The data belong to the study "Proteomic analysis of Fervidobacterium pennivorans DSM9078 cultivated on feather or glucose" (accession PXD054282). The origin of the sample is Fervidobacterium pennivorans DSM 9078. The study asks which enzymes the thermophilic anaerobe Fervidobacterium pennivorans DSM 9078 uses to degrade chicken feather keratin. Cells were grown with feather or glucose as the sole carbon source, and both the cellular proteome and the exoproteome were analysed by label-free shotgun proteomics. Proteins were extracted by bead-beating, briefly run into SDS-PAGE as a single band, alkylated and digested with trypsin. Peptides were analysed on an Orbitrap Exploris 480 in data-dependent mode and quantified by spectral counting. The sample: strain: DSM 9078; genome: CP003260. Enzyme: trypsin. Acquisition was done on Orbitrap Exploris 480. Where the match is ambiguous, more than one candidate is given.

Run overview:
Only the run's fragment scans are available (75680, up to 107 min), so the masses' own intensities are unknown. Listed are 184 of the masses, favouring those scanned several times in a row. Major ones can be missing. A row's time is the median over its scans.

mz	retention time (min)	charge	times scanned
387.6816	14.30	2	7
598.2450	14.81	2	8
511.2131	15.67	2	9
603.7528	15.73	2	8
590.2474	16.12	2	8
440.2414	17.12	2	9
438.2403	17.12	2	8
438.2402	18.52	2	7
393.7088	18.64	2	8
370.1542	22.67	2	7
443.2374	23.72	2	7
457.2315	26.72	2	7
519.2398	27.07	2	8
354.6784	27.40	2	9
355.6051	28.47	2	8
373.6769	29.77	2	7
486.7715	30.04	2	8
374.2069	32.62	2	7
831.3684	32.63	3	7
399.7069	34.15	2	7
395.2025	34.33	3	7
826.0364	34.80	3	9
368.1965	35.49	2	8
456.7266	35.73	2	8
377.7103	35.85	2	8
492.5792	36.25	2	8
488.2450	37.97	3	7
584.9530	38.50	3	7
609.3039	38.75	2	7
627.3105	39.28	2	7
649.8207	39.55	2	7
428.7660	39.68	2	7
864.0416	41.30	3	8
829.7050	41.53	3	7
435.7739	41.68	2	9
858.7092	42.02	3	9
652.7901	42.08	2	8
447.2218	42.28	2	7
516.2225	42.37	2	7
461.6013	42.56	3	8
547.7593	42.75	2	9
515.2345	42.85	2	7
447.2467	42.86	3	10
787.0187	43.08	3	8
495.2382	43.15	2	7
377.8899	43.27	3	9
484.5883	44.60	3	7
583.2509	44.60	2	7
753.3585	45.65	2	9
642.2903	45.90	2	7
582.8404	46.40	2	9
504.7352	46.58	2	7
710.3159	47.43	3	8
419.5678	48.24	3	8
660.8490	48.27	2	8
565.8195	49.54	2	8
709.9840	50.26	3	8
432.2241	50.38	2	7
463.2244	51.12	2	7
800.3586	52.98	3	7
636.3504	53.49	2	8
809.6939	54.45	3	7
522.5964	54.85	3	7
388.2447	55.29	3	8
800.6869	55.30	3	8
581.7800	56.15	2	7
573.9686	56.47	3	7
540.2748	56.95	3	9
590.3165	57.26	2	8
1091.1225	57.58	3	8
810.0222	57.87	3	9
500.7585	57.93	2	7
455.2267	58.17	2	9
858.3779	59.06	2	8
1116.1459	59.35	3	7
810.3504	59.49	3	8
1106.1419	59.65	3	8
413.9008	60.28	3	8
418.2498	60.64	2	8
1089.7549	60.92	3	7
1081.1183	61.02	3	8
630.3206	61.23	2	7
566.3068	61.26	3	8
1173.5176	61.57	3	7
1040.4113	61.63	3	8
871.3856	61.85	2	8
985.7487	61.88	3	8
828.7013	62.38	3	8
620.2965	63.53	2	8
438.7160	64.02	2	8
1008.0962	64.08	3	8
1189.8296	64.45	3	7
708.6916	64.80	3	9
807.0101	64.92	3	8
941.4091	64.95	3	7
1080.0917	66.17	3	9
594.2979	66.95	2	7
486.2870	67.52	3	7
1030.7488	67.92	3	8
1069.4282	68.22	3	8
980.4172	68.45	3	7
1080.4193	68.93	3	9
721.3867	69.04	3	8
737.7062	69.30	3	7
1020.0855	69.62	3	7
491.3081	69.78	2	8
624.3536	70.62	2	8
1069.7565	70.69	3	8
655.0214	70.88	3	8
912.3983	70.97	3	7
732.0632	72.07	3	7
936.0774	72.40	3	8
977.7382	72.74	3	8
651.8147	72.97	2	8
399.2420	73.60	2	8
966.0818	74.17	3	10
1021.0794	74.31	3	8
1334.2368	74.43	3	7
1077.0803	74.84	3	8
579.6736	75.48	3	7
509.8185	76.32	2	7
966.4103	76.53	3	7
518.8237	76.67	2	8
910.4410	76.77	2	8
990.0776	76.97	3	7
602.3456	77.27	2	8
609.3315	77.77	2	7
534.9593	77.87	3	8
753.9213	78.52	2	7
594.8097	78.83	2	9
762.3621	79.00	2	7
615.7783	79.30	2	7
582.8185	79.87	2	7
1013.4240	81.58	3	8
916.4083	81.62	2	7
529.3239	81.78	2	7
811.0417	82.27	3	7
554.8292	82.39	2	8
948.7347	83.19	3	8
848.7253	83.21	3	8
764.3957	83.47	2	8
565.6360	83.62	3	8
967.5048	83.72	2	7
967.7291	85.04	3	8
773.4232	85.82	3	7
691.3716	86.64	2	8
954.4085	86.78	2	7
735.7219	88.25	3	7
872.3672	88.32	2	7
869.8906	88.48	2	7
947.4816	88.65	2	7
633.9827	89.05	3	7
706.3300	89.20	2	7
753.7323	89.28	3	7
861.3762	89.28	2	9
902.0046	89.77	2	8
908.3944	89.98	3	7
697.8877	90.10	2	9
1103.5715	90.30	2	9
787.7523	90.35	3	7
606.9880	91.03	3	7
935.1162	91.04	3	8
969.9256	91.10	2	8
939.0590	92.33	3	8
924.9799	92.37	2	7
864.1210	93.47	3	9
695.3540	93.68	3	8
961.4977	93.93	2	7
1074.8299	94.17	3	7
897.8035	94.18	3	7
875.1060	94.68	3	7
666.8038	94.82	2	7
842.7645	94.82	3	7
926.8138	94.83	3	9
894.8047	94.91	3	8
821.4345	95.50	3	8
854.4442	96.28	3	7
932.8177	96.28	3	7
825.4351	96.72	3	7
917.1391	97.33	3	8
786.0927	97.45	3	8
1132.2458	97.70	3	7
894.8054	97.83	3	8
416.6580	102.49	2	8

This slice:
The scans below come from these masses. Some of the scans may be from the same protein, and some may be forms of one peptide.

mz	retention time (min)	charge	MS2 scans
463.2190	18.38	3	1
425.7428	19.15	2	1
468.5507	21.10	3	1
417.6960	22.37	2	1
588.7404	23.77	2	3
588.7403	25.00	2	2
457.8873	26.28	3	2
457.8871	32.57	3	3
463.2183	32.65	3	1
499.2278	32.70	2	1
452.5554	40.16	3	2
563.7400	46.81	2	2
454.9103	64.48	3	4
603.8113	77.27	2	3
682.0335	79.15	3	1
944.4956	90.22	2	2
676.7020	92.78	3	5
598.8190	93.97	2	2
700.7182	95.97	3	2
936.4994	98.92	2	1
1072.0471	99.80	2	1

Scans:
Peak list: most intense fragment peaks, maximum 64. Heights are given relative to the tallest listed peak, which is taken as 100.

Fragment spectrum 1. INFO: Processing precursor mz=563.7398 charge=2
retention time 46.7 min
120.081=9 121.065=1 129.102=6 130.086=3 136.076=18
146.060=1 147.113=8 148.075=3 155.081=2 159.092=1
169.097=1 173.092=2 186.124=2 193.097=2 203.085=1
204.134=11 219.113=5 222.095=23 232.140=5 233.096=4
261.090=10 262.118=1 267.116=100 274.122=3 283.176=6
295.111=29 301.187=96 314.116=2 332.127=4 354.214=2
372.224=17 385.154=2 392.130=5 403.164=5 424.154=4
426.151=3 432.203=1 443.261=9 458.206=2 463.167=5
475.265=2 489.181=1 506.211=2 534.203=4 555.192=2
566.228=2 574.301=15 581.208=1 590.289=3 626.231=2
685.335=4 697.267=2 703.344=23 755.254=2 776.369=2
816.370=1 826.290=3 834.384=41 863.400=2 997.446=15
Candidate: MYM(ox)E(-h2o)MAAPGK
Posterior probability: 70%
Close rivals: M(ox)YME(-h2o)MAAPGK (10%); another sequence or form (20%)
Localization is not certain.
Labelled peaks under the best match:
| m/z | ion |
|---|---|
| 129.102 | y1-H2O |
| 130.086 | y1-NH3 |
| 136.076 | imm Y |
| 147.113 | y1 |
| 155.081 | internal PG |
| 169.097 | internal AP |
| 186.124 | y2-H2O |
| 203.085 | internal MA |
| 204.134 | y2 |
| 267.116 | a2 |
| 274.122 | internal MAA |
| 283.176 | y3-H2O |
| 295.111 | b2 |
| 301.187 | y3 |
| 314.116 | internal E(-h2o)MA |
| 354.214 | y4-H2O |
| 372.224 | y4 |
| 385.154 | internal E(-h2o)MAA |
| 443.261 | y5 |
| 489.181 | b4-CH4SO |
| 574.301 | y6 |
| 685.335 | y7 |
| 755.254 | b6 |
| 826.290 | b7 |

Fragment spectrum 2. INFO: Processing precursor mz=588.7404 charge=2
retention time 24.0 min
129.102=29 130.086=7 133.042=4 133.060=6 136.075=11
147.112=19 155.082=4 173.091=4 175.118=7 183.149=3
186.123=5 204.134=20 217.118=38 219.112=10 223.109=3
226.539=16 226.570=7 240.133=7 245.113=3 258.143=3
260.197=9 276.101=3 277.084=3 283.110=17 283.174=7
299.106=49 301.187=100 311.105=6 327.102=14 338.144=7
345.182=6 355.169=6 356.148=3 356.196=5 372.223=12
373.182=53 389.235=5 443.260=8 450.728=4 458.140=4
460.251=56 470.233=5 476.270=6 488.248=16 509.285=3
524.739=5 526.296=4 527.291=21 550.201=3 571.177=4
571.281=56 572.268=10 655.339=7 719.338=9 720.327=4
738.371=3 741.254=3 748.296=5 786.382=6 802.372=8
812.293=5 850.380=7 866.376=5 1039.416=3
Candidate: M(diox)YMEM(ox)AAPGK
Posterior probability: 85%
Close rivals: another sequence or form (15%)
Labelled peaks:
| m/z | ion |
|---|---|
| 129.102 | y1-H2O |
| 130.086 | y1-NH3 |
| 136.075 | imm Y |
| 147.112 | y1 |
| 186.123 | y2-H2O |
| 204.134 | y2 |
| 240.133 | internal AAP |
| 283.174 | y3-H2O |
| 299.106 | a2 |
| 301.187 | y3 |
| 327.102 | b2 |
| 372.223 | y4 |
| 443.260 | y5 |
| 458.140 | b3 |
| 526.296 | y6-CH4SO |
| 655.339 | y7-CH4SO |
| 719.338 | y7 |
| 741.254 | b6-CH4SO |
| 786.382 | y8-CH4SO |
| 812.293 | b7-CH4SO |
| 850.380 | y8 |

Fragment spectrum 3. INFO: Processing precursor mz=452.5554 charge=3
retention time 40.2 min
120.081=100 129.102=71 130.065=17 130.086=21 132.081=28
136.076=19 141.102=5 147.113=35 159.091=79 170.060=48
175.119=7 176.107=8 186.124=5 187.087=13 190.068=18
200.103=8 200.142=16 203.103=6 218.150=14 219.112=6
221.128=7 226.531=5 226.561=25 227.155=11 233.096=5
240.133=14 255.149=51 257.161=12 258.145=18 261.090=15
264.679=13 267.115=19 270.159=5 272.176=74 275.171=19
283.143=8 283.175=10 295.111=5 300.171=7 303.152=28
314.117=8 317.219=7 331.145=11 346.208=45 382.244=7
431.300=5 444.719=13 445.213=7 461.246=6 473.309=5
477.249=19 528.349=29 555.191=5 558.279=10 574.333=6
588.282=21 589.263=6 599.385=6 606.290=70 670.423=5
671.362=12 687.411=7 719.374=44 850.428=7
Candidate: MYMEMAAPGKVK
Posterior probability: 90%
Close rivals: n/a
Labelled peaks:
| m/z | ion |
|---|---|
| 129.102 | y1-H2O |
| 130.086 | y1-NH3 |
| 136.076 | imm Y |
| 147.113 | y1 |
| 264.679 | y5(2+) |
| 267.115 | a2 |
| 295.111 | b2 |
| 431.300 | y4 |
| 528.349 | y5 |
| 555.191 | b4 |
| 599.385 | y6 |
| 670.423 | y7 |
Likely interfering peptide: WIEMAQK/2 at m/z 453.23, with y2 275.171, b2 300.171, y3 346.208, y4 477.249, y5 606.290, y6 719.374

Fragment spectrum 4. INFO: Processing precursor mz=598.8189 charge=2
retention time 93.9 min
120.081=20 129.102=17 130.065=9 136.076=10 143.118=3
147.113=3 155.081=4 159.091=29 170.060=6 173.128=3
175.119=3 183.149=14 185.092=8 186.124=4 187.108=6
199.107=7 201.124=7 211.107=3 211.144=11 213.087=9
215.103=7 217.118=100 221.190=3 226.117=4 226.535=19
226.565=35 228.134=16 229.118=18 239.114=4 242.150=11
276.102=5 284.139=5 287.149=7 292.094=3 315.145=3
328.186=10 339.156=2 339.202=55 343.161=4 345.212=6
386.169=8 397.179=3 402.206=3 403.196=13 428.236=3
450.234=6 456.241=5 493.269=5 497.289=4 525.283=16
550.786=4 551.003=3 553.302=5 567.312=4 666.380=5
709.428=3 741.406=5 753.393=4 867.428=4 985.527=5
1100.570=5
Candidate: IDVQPLQWPT
Posterior probability: 99%
Close rivals: n/a
Labelled peaks:
| m/z | ion |
|---|---|
| 159.091 | imm W |
| 199.107 | y2-H2O |
| 201.124 | a2 |
| 211.107 | b2-H2O |
| 217.118 | y2 |
| 229.118 | b2 |
| 328.186 | b3 |
| 339.202 | internal QPL |
| 343.161 | internal DVQ |
| 403.196 | y3 |
| 456.241 | b4 |
| 525.283 | internal PLQW |
| 553.302 | b5 |
| 666.380 | b6 |

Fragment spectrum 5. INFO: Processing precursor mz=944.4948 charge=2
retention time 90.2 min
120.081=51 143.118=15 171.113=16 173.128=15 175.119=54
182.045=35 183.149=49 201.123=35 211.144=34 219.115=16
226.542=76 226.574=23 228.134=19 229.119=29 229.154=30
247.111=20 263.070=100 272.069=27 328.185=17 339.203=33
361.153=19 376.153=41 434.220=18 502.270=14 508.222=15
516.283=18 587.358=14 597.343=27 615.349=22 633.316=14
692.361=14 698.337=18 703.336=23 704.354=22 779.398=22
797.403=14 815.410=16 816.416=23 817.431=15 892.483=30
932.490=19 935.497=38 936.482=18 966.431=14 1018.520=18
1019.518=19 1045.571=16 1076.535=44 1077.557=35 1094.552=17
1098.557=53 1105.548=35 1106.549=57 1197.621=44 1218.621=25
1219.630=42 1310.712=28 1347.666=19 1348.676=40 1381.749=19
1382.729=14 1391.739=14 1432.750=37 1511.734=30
Candidate: IDVQPLQW(ox)PTFLDATK
Posterior probability: 40%
Close rivals: another sequence or form (60%)
Labelled peaks:
| m/z | ion |
|---|---|
| 120.081 | imm F |
| 201.123 | a2 |
| 229.119 | b2 |
| 328.185 | b3 |
| 434.220 | y4 |
| 892.483 | y8 |
| 935.497 | precursor-H2O(2+) |
| 1076.535 | b9-NH3 |
| 1094.552 | y9 |
| 1432.750 | y12 |

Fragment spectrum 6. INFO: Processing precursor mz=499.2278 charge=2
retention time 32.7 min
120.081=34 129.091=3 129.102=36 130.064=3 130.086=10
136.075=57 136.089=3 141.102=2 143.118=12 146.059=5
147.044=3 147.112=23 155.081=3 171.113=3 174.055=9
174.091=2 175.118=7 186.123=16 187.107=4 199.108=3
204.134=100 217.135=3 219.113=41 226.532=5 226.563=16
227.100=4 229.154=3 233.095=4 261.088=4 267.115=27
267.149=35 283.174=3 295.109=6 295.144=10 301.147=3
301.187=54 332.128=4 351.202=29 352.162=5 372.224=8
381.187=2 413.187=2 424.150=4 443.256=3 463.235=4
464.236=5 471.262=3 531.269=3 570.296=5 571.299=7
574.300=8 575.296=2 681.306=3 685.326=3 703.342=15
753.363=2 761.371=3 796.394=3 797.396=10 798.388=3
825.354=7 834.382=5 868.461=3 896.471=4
Relative to scan 2, this peptide measures about 179.03 Da lighter. The peaks in common include scan 2's y1, y2, y3, y4 and y5.
Candidate: YMEMAAPGK
Posterior probability: 99%
Close rivals: n/a
Labelled peaks:
| m/z | ion |
|---|---|
| 129.102 | y1-H2O |
| 130.086 | y1-NH3 |
| 136.075 | imm Y |
| 147.112 | y1 |
| 155.081 | internal PG |
| 186.123 | y2-H2O |
| 187.107 | y2-NH3 |
| 204.134 | y2 |
| 233.095 | internal ME-CO |
| 261.088 | internal ME |
| 267.115 | a2 |
| 283.174 | y3-H2O |
| 295.109 | b2 |
| 301.187 | y3 |
| 332.128 | internal EMA |
| 372.224 | y4 |
| 424.150 | b3 |
| 443.256 | y5 |
| 574.300 | y6 |
| 685.326 | y7-H2O |
| 703.342 | y7 |
| 834.382 | y8 |

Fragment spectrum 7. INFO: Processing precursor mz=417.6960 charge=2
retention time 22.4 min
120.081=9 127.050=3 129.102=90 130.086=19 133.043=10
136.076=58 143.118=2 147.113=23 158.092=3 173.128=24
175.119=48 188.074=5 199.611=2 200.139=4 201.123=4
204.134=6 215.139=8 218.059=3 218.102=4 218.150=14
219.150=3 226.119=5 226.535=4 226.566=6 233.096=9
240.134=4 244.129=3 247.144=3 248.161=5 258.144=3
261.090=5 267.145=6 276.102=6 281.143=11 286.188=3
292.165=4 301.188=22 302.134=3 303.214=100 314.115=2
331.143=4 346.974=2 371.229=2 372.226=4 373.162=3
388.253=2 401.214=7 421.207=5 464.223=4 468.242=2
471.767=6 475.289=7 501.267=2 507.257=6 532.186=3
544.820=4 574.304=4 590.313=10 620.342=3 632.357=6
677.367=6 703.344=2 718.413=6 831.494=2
Against scan 6, the neutral mass is about 163.06 Da lighter. Shared peaks include scan 6's y1, y2, y3, y4, y6 and y7. Shifted by that mass: that scan's b3 to 261.090 (b2 here).
Candidate: MEMAAPGK
Posterior probability: 85%
Close rivals: another sequence or form (15%)
Labelled peaks:
| m/z | ion |
|---|---|
| 129.102 | y1-H2O |
| 130.086 | y1-NH3 |
| 147.113 | y1 |
| 204.134 | y2 |
| 233.096 | a2 |
| 261.090 | b2 |
| 301.188 | y3 |
| 372.226 | y4 |
| 574.304 | y6 |
| 703.344 | y7 |

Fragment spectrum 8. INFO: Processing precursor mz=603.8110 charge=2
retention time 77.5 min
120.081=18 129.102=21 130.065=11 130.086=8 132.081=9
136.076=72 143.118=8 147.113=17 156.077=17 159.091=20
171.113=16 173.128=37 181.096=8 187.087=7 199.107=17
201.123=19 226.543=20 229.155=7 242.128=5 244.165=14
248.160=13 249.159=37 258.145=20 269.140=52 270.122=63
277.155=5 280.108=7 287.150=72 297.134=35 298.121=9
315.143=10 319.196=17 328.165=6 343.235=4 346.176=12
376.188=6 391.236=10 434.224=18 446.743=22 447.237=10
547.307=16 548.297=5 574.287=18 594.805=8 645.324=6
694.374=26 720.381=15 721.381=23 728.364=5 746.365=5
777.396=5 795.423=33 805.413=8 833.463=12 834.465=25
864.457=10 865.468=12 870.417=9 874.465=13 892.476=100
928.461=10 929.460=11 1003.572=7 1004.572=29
Candidate: QWPTFLDATK
Posterior probability: 99%
Close rivals: n/a
Labelled peaks:
| m/z | ion |
|---|---|
| 120.081 | imm F |
| 129.102 | y1-H2O |
| 130.086 | y1-NH3 |
| 147.113 | y1 |
| 159.091 | imm W |
| 248.160 | y2 |
| 287.150 | a2 |
| 297.134 | b2-H2O |
| 298.121 | b2-NH3 |
| 315.143 | b2 |
| 319.196 | y3 |
| 328.165 | internal PTF-H2O |
| 346.176 | internal PTF |
| 376.188 | internal FLD |
| 434.224 | y4 |
| 446.743 | y8(2+) |
| 547.307 | y5 |
| 574.287 | internal PTFLD |
| 594.805 | precursor-H2O(2+) |
| 645.324 | internal PTFLDA |
| 694.374 | y6 |
| 795.423 | y7 |
| 870.417 | b7-H2O |
| 874.465 | y8-H2O |
| 892.476 | y8 |

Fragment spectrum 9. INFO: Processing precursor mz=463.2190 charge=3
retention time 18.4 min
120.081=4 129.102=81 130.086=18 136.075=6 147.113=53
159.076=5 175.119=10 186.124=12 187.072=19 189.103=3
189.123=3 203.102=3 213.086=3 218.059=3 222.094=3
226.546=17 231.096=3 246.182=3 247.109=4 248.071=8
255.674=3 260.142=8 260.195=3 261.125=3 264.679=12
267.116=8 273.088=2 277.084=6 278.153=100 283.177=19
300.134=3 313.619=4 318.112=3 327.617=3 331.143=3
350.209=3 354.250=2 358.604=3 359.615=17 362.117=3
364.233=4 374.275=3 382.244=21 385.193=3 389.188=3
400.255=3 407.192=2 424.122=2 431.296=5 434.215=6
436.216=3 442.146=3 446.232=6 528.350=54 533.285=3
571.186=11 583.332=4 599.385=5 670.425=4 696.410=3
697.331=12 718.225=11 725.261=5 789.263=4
Relative to scan 3, the neutral mass is about 31.99 Da heavier. The peaks in common include scan 3's y1, y4, y5, y5(2+), y6 and y7.
Candidate: M(ox)YMEM(ox)AAPGKVK
Posterior probability: 65%
Close rivals: MYM(ox)EM(ox)AAPGKVK (30%)
Localization is not certain.
Labelled peaks under the best match:
| m/z | ion |
|---|---|
| 129.102 | y1-H2O |
| 130.086 | y1-NH3 |
| 136.075 | imm Y |
| 147.113 | y1 |
| 246.182 | y2 |
| 247.109 | b2-CH4SO |
| 264.679 | y5(2+) |
| 283.177 | internal PGK |
| 374.275 | y3 |
| 382.244 | internal PGKV |
| 431.296 | y4 |
| 442.146 | b3 |
| 528.350 | y5 |
| 571.186 | b4 |
| 599.385 | y6 |
| 670.425 | y7 |
| 718.225 | b5 |
| 725.261 | b6-CH4SO |
| 789.263 | b6 |

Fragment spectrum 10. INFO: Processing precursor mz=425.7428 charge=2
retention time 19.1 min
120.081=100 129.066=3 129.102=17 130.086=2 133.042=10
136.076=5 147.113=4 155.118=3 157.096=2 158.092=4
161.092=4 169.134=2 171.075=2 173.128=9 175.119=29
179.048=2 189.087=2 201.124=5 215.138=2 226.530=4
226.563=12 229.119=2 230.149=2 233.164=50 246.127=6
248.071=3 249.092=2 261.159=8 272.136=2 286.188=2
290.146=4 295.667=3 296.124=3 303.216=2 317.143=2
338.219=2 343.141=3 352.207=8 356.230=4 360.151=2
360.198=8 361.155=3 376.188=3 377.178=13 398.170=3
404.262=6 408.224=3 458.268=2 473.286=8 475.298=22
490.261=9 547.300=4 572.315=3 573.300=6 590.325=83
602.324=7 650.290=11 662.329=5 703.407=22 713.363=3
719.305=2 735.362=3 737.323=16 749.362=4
Candidate: FLDATKR
Posterior probability: 99%
Close rivals: n/a
Labelled peaks:
| m/z | ion |
|---|---|
| 120.081 | imm F |
| 158.092 | y1-NH3 |
| 175.119 | y1 |
| 201.124 | internal LD-CO |
| 229.119 | internal LD |
| 230.149 | internal TK |
| 233.164 | a2 |
| 261.159 | b2 |
| 286.188 | y2-NH3 |
| 295.667 | y5(2+) |
| 303.216 | y2 |
| 352.207 | y6(2+) |
| 376.188 | b3 |
| 404.262 | y3 |
| 458.268 | y4-NH3 |
| 475.298 | y4 |
| 572.315 | y5-H2O |
| 573.300 | y5-NH3 |
| 590.325 | y5 |
| 703.407 | y6 |

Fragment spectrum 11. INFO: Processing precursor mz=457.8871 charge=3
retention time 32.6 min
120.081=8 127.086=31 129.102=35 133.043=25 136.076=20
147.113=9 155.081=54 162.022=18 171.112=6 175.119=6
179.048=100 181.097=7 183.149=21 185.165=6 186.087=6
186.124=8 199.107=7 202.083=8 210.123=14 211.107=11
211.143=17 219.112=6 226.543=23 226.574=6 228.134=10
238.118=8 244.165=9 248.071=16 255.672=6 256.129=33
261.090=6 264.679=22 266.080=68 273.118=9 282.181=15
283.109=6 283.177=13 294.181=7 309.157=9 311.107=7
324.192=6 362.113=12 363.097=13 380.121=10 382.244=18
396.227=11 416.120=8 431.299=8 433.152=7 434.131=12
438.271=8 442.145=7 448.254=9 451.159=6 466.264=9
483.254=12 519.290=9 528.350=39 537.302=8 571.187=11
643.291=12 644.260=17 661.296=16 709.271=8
Relative to scan 3, the neutral mass is about 16.00 Da heavier. The peaks in common include scan 3's y1, y4, y5 and y5(2+). Shifted by that mass: scan 3's b2 to 311.107, b4 to 571.187.
Candidate: M(ox)YMEMAAPGKVK
Posterior probability: 80%
Close rivals: MYM(ox)EMAAPGKVK (10%)
Localization is not certain.
Labelled peaks under the best match:
| m/z | ion |
|---|---|
| 129.102 | y1-H2O |
| 136.076 | imm Y |
| 147.113 | y1 |
| 264.679 | y5(2+) |
| 283.109 | a2 |
| 311.107 | b2 |
| 431.299 | y4 |
| 442.145 | b3 |
| 528.350 | y5 |
| 571.187 | b4 |
| 709.271 | b6-CH4SO |

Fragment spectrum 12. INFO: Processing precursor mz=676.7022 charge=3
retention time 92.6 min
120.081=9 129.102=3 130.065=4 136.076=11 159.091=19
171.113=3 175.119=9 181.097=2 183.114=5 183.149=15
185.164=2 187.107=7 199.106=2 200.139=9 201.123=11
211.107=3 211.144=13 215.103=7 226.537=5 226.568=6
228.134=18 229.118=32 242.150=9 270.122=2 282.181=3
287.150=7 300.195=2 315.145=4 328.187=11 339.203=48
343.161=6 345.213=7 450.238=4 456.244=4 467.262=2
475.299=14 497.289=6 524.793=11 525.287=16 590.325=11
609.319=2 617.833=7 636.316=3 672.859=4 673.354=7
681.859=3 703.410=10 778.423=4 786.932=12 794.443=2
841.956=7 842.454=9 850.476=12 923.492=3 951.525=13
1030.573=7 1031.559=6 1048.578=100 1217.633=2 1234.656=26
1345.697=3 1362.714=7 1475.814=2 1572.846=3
Relative to scan 4, the neutral mass is about 831.46 Da heavier. Shared peaks include scan 4's b2, b3 and b4. Moved by the same mass: scan 4's y2 to 1048.578 (y9 here), y3 to 1234.656 (y10 here).
Candidate: IDVQPLQWPTFLDATKR
Posterior probability: 99%
Close rivals: n/a
Labelled peaks:
| m/z | ion |
|---|---|
| 120.081 | imm F |
| 159.091 | imm W |
| 171.113 | internal PT-CO |
| 175.119 | y1 |
| 181.097 | internal PT-H2O |
| 183.149 | internal PL-CO |
| 187.107 | internal DV-CO |
| 199.106 | internal PT |
| 200.139 | internal VQ-CO |
| 201.123 | a2 |
| 211.107 | b2-H2O |
| 211.144 | internal PL |
| 215.103 | internal DV |
| 228.134 | internal VQ |
| 229.118 | b2 |
| 242.150 | internal LQ |
| 287.150 | y5-NH3(2+) |
| 300.195 | a3 |
| 315.145 | internal QW |
| 328.187 | b3 |
| 339.203 | internal QPL |
| 343.161 | internal DVQ |
| 456.244 | b4 |
| 467.262 | y8-H2O(2+) |
| 475.299 | y4 |
| 524.793 | y9(2+) |
| 590.325 | y5 |
| 609.319 | y10-NH3(2+) |
| 617.833 | y10(2+) |
| 672.859 | y11-H2O(2+) |
| 673.354 | y11-NH3(2+) |
| 681.859 | y11(2+) |
| 703.410 | y6 |
| 778.423 | y13-NH3(2+) |
| 786.932 | y13(2+) |
| 794.443 | b7 |
| 841.956 | y14-H2O(2+) |
| 842.454 | y14-H2O(2+)+i |
| 850.476 | y7 |
| 951.525 | y8 |
| 1030.573 | y9-H2O |
| 1031.559 | y9-NH3 |
| 1048.578 | y9 |
| 1217.633 | y10-NH3 |
| 1234.656 | y10 |
| 1345.697 | y11-NH3 |
| 1362.714 | y11 |
| 1572.846 | y13 |

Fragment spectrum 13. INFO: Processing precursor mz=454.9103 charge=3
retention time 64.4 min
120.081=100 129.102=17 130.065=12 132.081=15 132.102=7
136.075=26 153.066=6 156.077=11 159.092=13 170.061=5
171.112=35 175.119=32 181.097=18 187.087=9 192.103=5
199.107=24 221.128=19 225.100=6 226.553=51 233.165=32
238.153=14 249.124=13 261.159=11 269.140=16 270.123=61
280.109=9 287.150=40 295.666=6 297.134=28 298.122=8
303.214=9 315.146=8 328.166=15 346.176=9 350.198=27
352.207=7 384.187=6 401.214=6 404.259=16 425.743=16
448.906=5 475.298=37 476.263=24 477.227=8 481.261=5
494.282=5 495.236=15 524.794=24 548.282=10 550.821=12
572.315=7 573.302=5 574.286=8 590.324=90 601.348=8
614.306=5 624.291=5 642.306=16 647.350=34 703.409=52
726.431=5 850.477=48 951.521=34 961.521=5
Relative to scan 8, the neutral mass is about 156.10 Da heavier. Recurring here: scan 8's b2. Shifted by that mass: scan 8's y1 to 303.214 (y2 here), y2 to 404.259 (y3 here), y3 to 475.298 (y4 here), y4 to 590.324 (y5 here), y5 to 703.409 (y6 here).
Candidate: QWPTFLDATKR
Posterior probability: 99%
Close rivals: n/a
Labelled peaks:
| m/z | ion |
|---|---|
| 120.081 | imm F |
| 159.092 | imm W |
| 171.112 | internal PT-CO |
| 175.119 | y1 |
| 181.097 | internal PT-H2O |
| 199.107 | internal PT |
| 221.128 | internal TF-CO |
| 233.165 | internal FL-CO |
| 238.153 | y4(2+) |
| 249.124 | internal TF |
| 261.159 | internal FL |
| 287.150 | a2 |
| 295.666 | y5(2+) |
| 297.134 | b2-H2O |
| 298.122 | b2-NH3 |
| 303.214 | y2 |
| 315.146 | b2 |
| 328.166 | internal PTF-H2O |
| 346.176 | internal PTF |
| 350.198 | y9(3+) |
| 352.207 | y6(2+) |
| 404.259 | y3 |
| 425.743 | y7(2+) |
| 448.906 | precursor-H2O(3+) |
| 475.298 | y4 |
| 476.263 | y8(2+) |
| 495.236 | b4-H2O |
| 524.794 | y9(2+) |
| 572.315 | y5-H2O |
| 573.302 | y5-NH3 |
| 574.286 | internal PTFLD |
| 590.324 | y5 |
| 642.306 | b5-H2O |
| 703.409 | y6 |
| 850.477 | y7 |
| 951.521 | y8 |

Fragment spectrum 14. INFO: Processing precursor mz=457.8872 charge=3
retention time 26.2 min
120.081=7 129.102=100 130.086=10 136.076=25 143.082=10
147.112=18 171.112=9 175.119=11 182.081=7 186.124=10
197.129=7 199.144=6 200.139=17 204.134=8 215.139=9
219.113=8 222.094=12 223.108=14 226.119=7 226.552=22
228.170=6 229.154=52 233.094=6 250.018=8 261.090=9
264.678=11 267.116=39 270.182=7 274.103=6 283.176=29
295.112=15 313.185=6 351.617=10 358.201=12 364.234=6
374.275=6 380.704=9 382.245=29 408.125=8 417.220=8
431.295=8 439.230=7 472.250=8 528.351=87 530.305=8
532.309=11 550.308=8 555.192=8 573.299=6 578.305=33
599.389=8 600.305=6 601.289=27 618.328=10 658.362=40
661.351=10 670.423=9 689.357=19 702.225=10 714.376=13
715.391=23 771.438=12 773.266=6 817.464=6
Against scan 3, the neutral mass is about 16.00 Da heavier. Recurring here: scan 3's b2, b4, y1, y4, y5, y5(2+), y6 and y7.
Candidate: MYMEM(ox)AAPGKVK
Posterior probability: 95%
Close rivals: n/a
Labelled peaks:
| m/z | ion |
|---|---|
| 129.102 | y1-H2O |
| 130.086 | y1-NH3 |
| 136.076 | imm Y |
| 147.112 | y1 |
| 226.119 | internal APG |
| 228.170 | y2-H2O |
| 229.154 | y2-NH3 |
| 264.678 | y5(2+) |
| 267.116 | a2 |
| 283.176 | internal PGK |
| 295.112 | b2 |
| 374.275 | y3 |
| 382.245 | internal PGKV |
| 408.125 | internal MEM(ox) |
| 431.295 | y4 |
| 528.351 | y5 |
| 555.192 | b4 |
| 599.389 | y6 |
| 670.423 | y7 |
| 702.225 | b5 |
| 773.266 | b6 |
| 817.464 | y8 |
Likely interfering peptide: AALGAIQNR/2 at m/z 457.26, with b2 143.082, y1 175.119, b4 313.185, y3 417.220, y4 530.305, y6 658.362

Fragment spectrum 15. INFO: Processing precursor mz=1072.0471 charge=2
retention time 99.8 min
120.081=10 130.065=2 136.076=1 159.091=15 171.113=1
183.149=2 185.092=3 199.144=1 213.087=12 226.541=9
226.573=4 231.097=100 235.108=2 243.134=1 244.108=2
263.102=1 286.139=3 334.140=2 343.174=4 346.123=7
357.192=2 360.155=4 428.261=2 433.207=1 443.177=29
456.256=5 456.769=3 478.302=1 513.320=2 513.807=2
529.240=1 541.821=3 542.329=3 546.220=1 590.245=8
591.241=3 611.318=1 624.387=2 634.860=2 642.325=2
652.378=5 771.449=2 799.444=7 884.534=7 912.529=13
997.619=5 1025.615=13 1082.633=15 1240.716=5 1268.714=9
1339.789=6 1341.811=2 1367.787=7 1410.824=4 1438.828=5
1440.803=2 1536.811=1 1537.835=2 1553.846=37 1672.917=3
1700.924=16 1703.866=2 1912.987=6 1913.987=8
Candidate: RGELPVFILGWVADFPDPD
Posterior probability: 99%
Close rivals: n/a
Labelled peaks:
| m/z | ion |
|---|---|
| 120.081 | imm F |
| 159.091 | imm W |
| 171.113 | internal LG |
| 213.087 | y2-H2O |
| 231.097 | y2 |
| 235.108 | internal DF-CO |
| 243.134 | internal EL |
| 244.108 | internal GW |
| 263.102 | internal DF |
| 286.139 | internal VAD |
| 334.140 | internal ADF |
| 343.174 | b3 |
| 346.123 | y3 |
| 357.192 | internal LGW |
| 360.155 | internal DFP |
| 428.261 | a4 |
| 433.207 | internal VADF |
| 443.177 | y4 |
| 456.256 | b4 |
| 541.821 | b10(2+) |
| 590.245 | y5 |
| 634.860 | b11(2+) |
| 652.378 | b6 |
| 771.449 | a7 |
| 799.444 | b7 |
| 884.534 | a8 |
| 912.529 | b8 |
| 997.619 | a9 |
| 1025.615 | b9 |
| 1082.633 | b10 |
| 1240.716 | a11 |
| 1268.714 | b11 |
| 1339.789 | a12 |
| 1367.787 | b12 |
| 1410.824 | a13 |
| 1438.828 | b13 |
| 1536.811 | b14-NH3 |
| 1553.846 | b14 |
| 1672.917 | a15 |
| 1700.924 | b15 |
| 1912.987 | b17 |
| 1913.987 | b17+i |

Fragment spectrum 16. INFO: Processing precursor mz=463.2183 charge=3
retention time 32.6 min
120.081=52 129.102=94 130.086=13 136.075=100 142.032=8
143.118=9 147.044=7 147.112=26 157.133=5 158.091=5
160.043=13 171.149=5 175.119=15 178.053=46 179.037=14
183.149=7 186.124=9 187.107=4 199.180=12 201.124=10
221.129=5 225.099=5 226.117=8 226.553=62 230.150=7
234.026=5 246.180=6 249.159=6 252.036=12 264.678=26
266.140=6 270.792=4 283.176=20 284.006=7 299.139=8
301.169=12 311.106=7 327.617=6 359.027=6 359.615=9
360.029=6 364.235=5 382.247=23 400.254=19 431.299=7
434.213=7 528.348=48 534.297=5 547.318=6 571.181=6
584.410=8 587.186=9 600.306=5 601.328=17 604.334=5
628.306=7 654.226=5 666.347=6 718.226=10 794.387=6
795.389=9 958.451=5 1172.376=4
Relative to scan 14, the neutral mass is about 15.99 Da heavier. The peaks in common include scan 14's y1, y4, y5 and y5(2+). Shifted by that mass: that scan's b2 to 311.106, b5 to 718.226.
Candidate: M(ox)YM(ox)EMAAPGKVK
Posterior probability: 50%
Close rivals: M(ox)YMEM(ox)AAPGKVK (45%)
Localization is not certain.
Labelled peaks under the best match:
| m/z | ion |
|---|---|
| 129.102 | y1-H2O |
| 130.086 | y1-NH3 |
| 136.075 | imm Y |
| 147.112 | y1 |
| 226.117 | internal APG |
| 246.180 | y2 |
| 264.678 | y5(2+) |
| 283.176 | internal PGK |
| 311.106 | b2 |
| 382.247 | internal PGKV |
| 431.299 | y4 |
| 528.348 | y5 |
| 587.186 | b4 |
| 654.226 | b5-CH4SO |
| 718.226 | b5 |

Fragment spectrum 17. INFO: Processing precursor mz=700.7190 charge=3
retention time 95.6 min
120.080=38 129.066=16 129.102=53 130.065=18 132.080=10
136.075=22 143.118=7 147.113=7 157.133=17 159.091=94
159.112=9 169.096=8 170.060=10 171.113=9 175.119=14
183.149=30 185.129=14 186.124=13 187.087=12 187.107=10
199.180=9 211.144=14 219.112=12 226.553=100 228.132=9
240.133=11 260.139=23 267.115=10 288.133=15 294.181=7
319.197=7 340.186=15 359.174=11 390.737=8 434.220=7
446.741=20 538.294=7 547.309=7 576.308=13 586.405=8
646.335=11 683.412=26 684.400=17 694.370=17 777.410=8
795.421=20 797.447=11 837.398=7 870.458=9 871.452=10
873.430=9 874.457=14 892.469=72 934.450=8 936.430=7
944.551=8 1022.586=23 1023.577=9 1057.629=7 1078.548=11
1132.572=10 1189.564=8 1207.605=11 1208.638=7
Against scan 8, this peptide measures about 893.53 Da heavier. The peaks in common include that scan's y1, y3, y4, y5, y6, y7, y8 and y8(2+).
Candidate: VKIDVQPLQ(deam)WPTFLDATK
Posterior probability: 95%
Close rivals: n/a
Labelled peaks:
| m/z | ion |
|---|---|
| 120.080 | imm F |
| 129.102 | y1-H2O |
| 147.113 | y1 |
| 159.091 | imm W |
| 211.144 | b2-NH3 |
| 319.197 | y3 |
| 340.186 | internal PLQ(deam) |
| 390.737 | b7(2+) |
| 434.220 | y4 |
| 446.741 | y8(2+) |
| 547.309 | y5 |
| 683.412 | b6 |
| 694.370 | y6 |
| 777.410 | b13(2+) |
| 795.421 | y7 |
| 871.452 | y15-H2O(2+) |
| 874.457 | y8-H2O |
| 892.469 | y8 |
| 1022.586 | b9 |
| 1078.548 | y9 |
| 1207.605 | y10 |

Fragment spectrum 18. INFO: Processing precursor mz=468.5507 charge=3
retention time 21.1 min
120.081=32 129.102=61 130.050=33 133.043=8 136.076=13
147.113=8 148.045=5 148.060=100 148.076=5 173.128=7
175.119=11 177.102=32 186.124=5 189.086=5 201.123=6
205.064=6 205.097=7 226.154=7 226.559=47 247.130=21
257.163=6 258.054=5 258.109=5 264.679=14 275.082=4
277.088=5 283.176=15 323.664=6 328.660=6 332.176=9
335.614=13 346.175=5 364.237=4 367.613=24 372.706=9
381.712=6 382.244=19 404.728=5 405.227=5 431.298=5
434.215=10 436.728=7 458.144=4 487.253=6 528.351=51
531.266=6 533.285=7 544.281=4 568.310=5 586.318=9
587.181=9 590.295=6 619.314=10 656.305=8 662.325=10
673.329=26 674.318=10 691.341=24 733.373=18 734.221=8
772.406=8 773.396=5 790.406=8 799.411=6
Candidate: MYM(diox)EM(ox)AAPGKVK
Posterior probability: 20%
Close rivals: M(diox)YMEM(ox)AAPGKVK (15%); another sequence or form (65%)
Localization is not certain.
Labelled peaks under the best match:
| m/z | ion |
|---|---|
| 129.102 | y1-H2O |
| 136.076 | imm Y |
| 147.113 | y1 |
| 264.679 | y5(2+) |
| 431.298 | y4 |
| 458.144 | b3 |
| 528.351 | y5 |
| 587.181 | b4 |
| 734.221 | b5 |

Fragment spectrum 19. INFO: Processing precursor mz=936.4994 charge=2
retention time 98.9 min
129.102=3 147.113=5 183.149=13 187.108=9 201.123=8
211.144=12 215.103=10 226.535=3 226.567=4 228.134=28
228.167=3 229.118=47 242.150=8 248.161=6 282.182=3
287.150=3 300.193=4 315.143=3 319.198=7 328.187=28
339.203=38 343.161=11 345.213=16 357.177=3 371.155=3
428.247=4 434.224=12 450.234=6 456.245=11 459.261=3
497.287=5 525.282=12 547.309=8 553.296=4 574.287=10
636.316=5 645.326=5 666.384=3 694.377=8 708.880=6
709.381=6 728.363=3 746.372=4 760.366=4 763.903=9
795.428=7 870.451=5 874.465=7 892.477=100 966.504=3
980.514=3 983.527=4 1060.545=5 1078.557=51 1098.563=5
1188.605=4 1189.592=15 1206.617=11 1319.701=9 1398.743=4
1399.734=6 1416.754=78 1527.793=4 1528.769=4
Relative to scan 12, this peptide measures about 156.10 Da lighter. Shared peaks include scan 12's b2, b3 and b4. Moved by the same mass: that scan's y4 to 319.198 (y3 here), y5 to 434.224 (y4 here), y6 to 547.309 (y5 here), y7 to 694.377 (y6 here), y8 to 795.428 (y7 here).
Candidate: IDVQPLQWPTFLDATK
Posterior probability: 99%
Close rivals: n/a
Labelled peaks:
| m/z | ion |
|---|---|
| 129.102 | y1-H2O |
| 147.113 | y1 |
| 183.149 | internal PL-CO |
| 187.108 | internal DV-CO |
| 201.123 | a2 |
| 211.144 | internal PL |
| 215.103 | internal DV |
| 228.134 | internal VQ |
| 229.118 | b2 |
| 242.150 | internal LQ |
| 248.161 | y2 |
| 287.150 | internal QW-CO |
| 300.193 | a3 |
| 315.143 | internal QW |
| 319.198 | y3 |
| 328.187 | b3 |
| 339.203 | internal QPL |
| 343.161 | internal DVQ |
| 428.247 | a4 |
| 434.224 | y4 |
| 456.245 | b4 |
| 459.261 | internal PTFL |
| 525.282 | internal PLQW |
| 547.309 | y5 |
| 553.296 | b5 |
| 574.287 | internal PTFLD |
| 645.326 | internal PTFLDA |
| 666.384 | b6 |
| 694.377 | y6 |
| 708.880 | y12(2+) |
| 709.381 | y12(2+)+i |
| 763.903 | y13-H2O(2+) |
| 795.428 | y7 |
| 874.465 | y8-H2O |
| 892.477 | y8 |
| 980.514 | b8 |
| 1060.545 | b9-NH3 |
| 1078.557 | y9 |
| 1188.605 | y10-H2O |
| 1189.592 | y10-NH3 |
| 1206.617 | y10 |
| 1319.701 | y11 |
| 1398.743 | y12-H2O |
| 1399.734 | y12-NH3 |
| 1416.754 | y12 |
| 1527.793 | y13-NH3 |

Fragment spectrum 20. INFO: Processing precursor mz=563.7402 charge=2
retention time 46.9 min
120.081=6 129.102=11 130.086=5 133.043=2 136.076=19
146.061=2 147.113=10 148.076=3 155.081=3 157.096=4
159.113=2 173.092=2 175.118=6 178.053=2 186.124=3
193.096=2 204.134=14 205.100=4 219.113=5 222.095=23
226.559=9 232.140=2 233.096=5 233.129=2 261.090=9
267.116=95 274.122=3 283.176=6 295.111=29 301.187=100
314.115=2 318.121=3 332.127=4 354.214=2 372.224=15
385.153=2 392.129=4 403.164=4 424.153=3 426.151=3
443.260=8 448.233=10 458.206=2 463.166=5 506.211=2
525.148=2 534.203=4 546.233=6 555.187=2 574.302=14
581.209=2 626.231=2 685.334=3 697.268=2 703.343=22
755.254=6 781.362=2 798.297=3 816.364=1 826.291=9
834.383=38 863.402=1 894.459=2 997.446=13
Candidate: unknown

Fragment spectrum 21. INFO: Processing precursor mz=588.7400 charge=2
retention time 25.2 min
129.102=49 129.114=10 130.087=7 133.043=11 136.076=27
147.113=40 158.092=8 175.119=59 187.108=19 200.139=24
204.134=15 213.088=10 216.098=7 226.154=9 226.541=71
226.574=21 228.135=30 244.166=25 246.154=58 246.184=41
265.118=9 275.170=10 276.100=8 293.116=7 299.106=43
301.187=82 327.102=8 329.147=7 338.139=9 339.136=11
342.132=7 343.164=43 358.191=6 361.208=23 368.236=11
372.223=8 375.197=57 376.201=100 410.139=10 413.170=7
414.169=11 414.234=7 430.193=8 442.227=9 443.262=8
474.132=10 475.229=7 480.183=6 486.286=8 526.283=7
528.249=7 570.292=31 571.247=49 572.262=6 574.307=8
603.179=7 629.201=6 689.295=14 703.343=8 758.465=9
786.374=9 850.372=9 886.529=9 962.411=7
Same precursor as scan 2. A modification may sit on another residue here, which would move the fragments between the two sites. Shared peaks include scan 2's b2, y1, y2, y3, y4, y5 and y8.
Candidate: M(diox)YM(ox)EMAAPGK
Posterior probability: 85%
Close rivals: another sequence or form (15%)
Labelled peaks:
| m/z | ion |
|---|---|
| 129.102 | y1-H2O |
| 130.087 | y1-NH3 |
| 136.076 | imm Y |
| 147.113 | y1 |
| 187.108 | y2-NH3 |
| 204.134 | y2 |
| 299.106 | a2 |
| 301.187 | y3 |
| 327.102 | b2 |
| 372.223 | y4 |
| 410.139 | b3-CH4SO |
| 443.262 | y5 |
| 474.132 | b3 |
| 574.307 | y6 |
| 603.179 | b4 |
| 703.343 | y7 |
| 850.372 | y8 |

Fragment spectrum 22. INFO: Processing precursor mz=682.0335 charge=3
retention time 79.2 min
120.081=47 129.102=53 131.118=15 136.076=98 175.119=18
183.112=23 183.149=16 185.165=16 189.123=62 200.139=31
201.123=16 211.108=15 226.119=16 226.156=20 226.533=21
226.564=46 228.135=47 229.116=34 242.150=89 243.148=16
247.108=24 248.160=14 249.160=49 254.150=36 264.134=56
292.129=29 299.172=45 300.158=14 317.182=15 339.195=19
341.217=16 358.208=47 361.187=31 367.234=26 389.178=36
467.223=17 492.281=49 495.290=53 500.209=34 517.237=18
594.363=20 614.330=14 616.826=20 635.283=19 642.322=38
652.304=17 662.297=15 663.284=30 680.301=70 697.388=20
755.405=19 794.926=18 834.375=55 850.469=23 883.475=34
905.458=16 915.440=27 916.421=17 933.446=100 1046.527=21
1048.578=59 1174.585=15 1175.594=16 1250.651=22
Candidate: IDVQPLQW(ox)PTFLDATKR
Posterior probability: 40%
Close rivals: another sequence or form (60%)
Labelled peaks:
| m/z | ion |
|---|---|
| 120.081 | imm F |
| 175.119 | y1 |
| 201.123 | a2 |
| 211.108 | b2-H2O |
| 229.116 | b2 |
| 616.826 | y10-H2O(2+) |
| 794.926 | y13(2+) |
| 850.469 | y7 |
| 1048.578 | y9 |
| 1250.651 | y10 |

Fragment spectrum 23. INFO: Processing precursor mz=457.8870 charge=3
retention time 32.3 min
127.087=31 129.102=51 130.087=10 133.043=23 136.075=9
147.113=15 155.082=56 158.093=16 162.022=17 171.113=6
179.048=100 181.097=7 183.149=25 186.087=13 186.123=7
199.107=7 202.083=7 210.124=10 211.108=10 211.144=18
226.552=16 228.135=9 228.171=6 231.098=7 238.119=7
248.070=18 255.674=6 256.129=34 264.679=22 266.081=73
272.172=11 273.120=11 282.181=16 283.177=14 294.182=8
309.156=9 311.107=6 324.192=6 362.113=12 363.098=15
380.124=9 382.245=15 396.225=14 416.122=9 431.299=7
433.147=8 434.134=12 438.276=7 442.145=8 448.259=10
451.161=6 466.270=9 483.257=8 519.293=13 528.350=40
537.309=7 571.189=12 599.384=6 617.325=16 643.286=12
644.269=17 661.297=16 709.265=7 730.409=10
Same precursor as scan 14, but 6 min later. A modification may sit on another residue here, which would move the fragments between the two sites. The peaks in common include that scan's y1, y4, y5, y5(2+) and y6.
Candidate: M(ox)YMEMAAPGKVK
Posterior probability: 70%
Close rivals: MYM(ox)EMAAPGKVK (15%)
Localization is not certain.
Labelled peaks under the best match:
| m/z | ion |
|---|---|
| 129.102 | y1-H2O |
| 130.087 | y1-NH3 |
| 136.075 | imm Y |
| 147.113 | y1 |
| 228.171 | y2-H2O |
| 264.679 | y5(2+) |
| 311.107 | b2 |
| 431.299 | y4 |
| 442.145 | b3 |
| 528.350 | y5 |
| 571.189 | b4 |
| 599.384 | y6 |
| 709.265 | b6-CH4SO |

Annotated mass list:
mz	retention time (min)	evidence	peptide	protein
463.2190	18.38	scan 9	M(ox)YMEM(ox)AAPGKVK (site uncertain)	ABC-type dipeptide transport system, periplasmic component (H9UBI5)
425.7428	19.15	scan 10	FLDATKR	ABC-type dipeptide transport system, periplasmic component (H9UBI5)
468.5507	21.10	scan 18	MYM(diox)EM(ox)AAPGKVK (only a guess)	ABC-type dipeptide transport system, periplasmic component (H9UBI5), if the peptide is right
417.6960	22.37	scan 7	MEMAAPGK	ABC-type dipeptide transport system, periplasmic component (H9UBI5)
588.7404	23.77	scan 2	M(diox)YMEM(ox)AAPGK	ABC-type dipeptide transport system, periplasmic component (H9UBI5)
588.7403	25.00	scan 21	M(diox)YM(ox)EMAAPGK	ABC-type dipeptide transport system, periplasmic component (H9UBI5)
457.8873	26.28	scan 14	MYMEM(ox)AAPGKVK	ABC-type dipeptide transport system, periplasmic component (H9UBI5)
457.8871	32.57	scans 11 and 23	M(ox)YMEMAAPGKVK (site uncertain)	ABC-type dipeptide transport system, periplasmic component (H9UBI5)
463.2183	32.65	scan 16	M(ox)YM(ox)EMAAPGKVK (site uncertain)	ABC-type dipeptide transport system, periplasmic component (H9UBI5)
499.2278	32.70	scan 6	YMEMAAPGK	ABC-type dipeptide transport system, periplasmic component (H9UBI5)
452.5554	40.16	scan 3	MYMEMAAPGKVK	ABC-type dipeptide transport system, periplasmic component (H9UBI5)
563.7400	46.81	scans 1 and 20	MYM(ox)E(-h2o)MAAPGK (uncertain)	ABC-type dipeptide transport system, periplasmic component (H9UBI5), if the peptide is right
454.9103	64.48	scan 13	QWPTFLDATKR	ABC-type dipeptide transport system, periplasmic component (H9UBI5)
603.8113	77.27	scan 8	QWPTFLDATK	ABC-type dipeptide transport system, periplasmic component (H9UBI5)
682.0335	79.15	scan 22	IDVQPLQW(ox)PTFLDATKR (only a guess)	ABC-type dipeptide transport system, periplasmic component (H9UBI5), if the peptide is right
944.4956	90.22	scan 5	IDVQPLQW(ox)PTFLDATK (only a guess)	ABC-type dipeptide transport system, periplasmic component (H9UBI5), if the peptide is right
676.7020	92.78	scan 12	IDVQPLQWPTFLDATKR	ABC-type dipeptide transport system, periplasmic component (H9UBI5)
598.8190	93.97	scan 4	IDVQPLQWPT	ABC-type dipeptide transport system, periplasmic component (H9UBI5)
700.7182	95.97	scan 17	VKIDVQPLQ(deam)WPTFLDATK	ABC-type dipeptide transport system, periplasmic component (H9UBI5)
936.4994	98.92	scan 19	IDVQPLQWPTFLDATK	ABC-type dipeptide transport system, periplasmic component (H9UBI5)
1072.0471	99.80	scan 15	RGELPVFILGWVADFPDPD	ABC-type dipeptide transport system, periplasmic component (H9UBI5)

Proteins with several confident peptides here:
- Scans 2, 3, 4, 6, 7, 8, 9, 10, 11, 12, 13, 14, 15, 16, 17, 19, 21 and 23: 12 peptides of ABC-type dipeptide transport system, periplasmic component (Ferpe_0761, H9UBI5). These scans cover residues 462-508 of its 615 residues. Scans 1, 5, 18 and 22 may belong here too.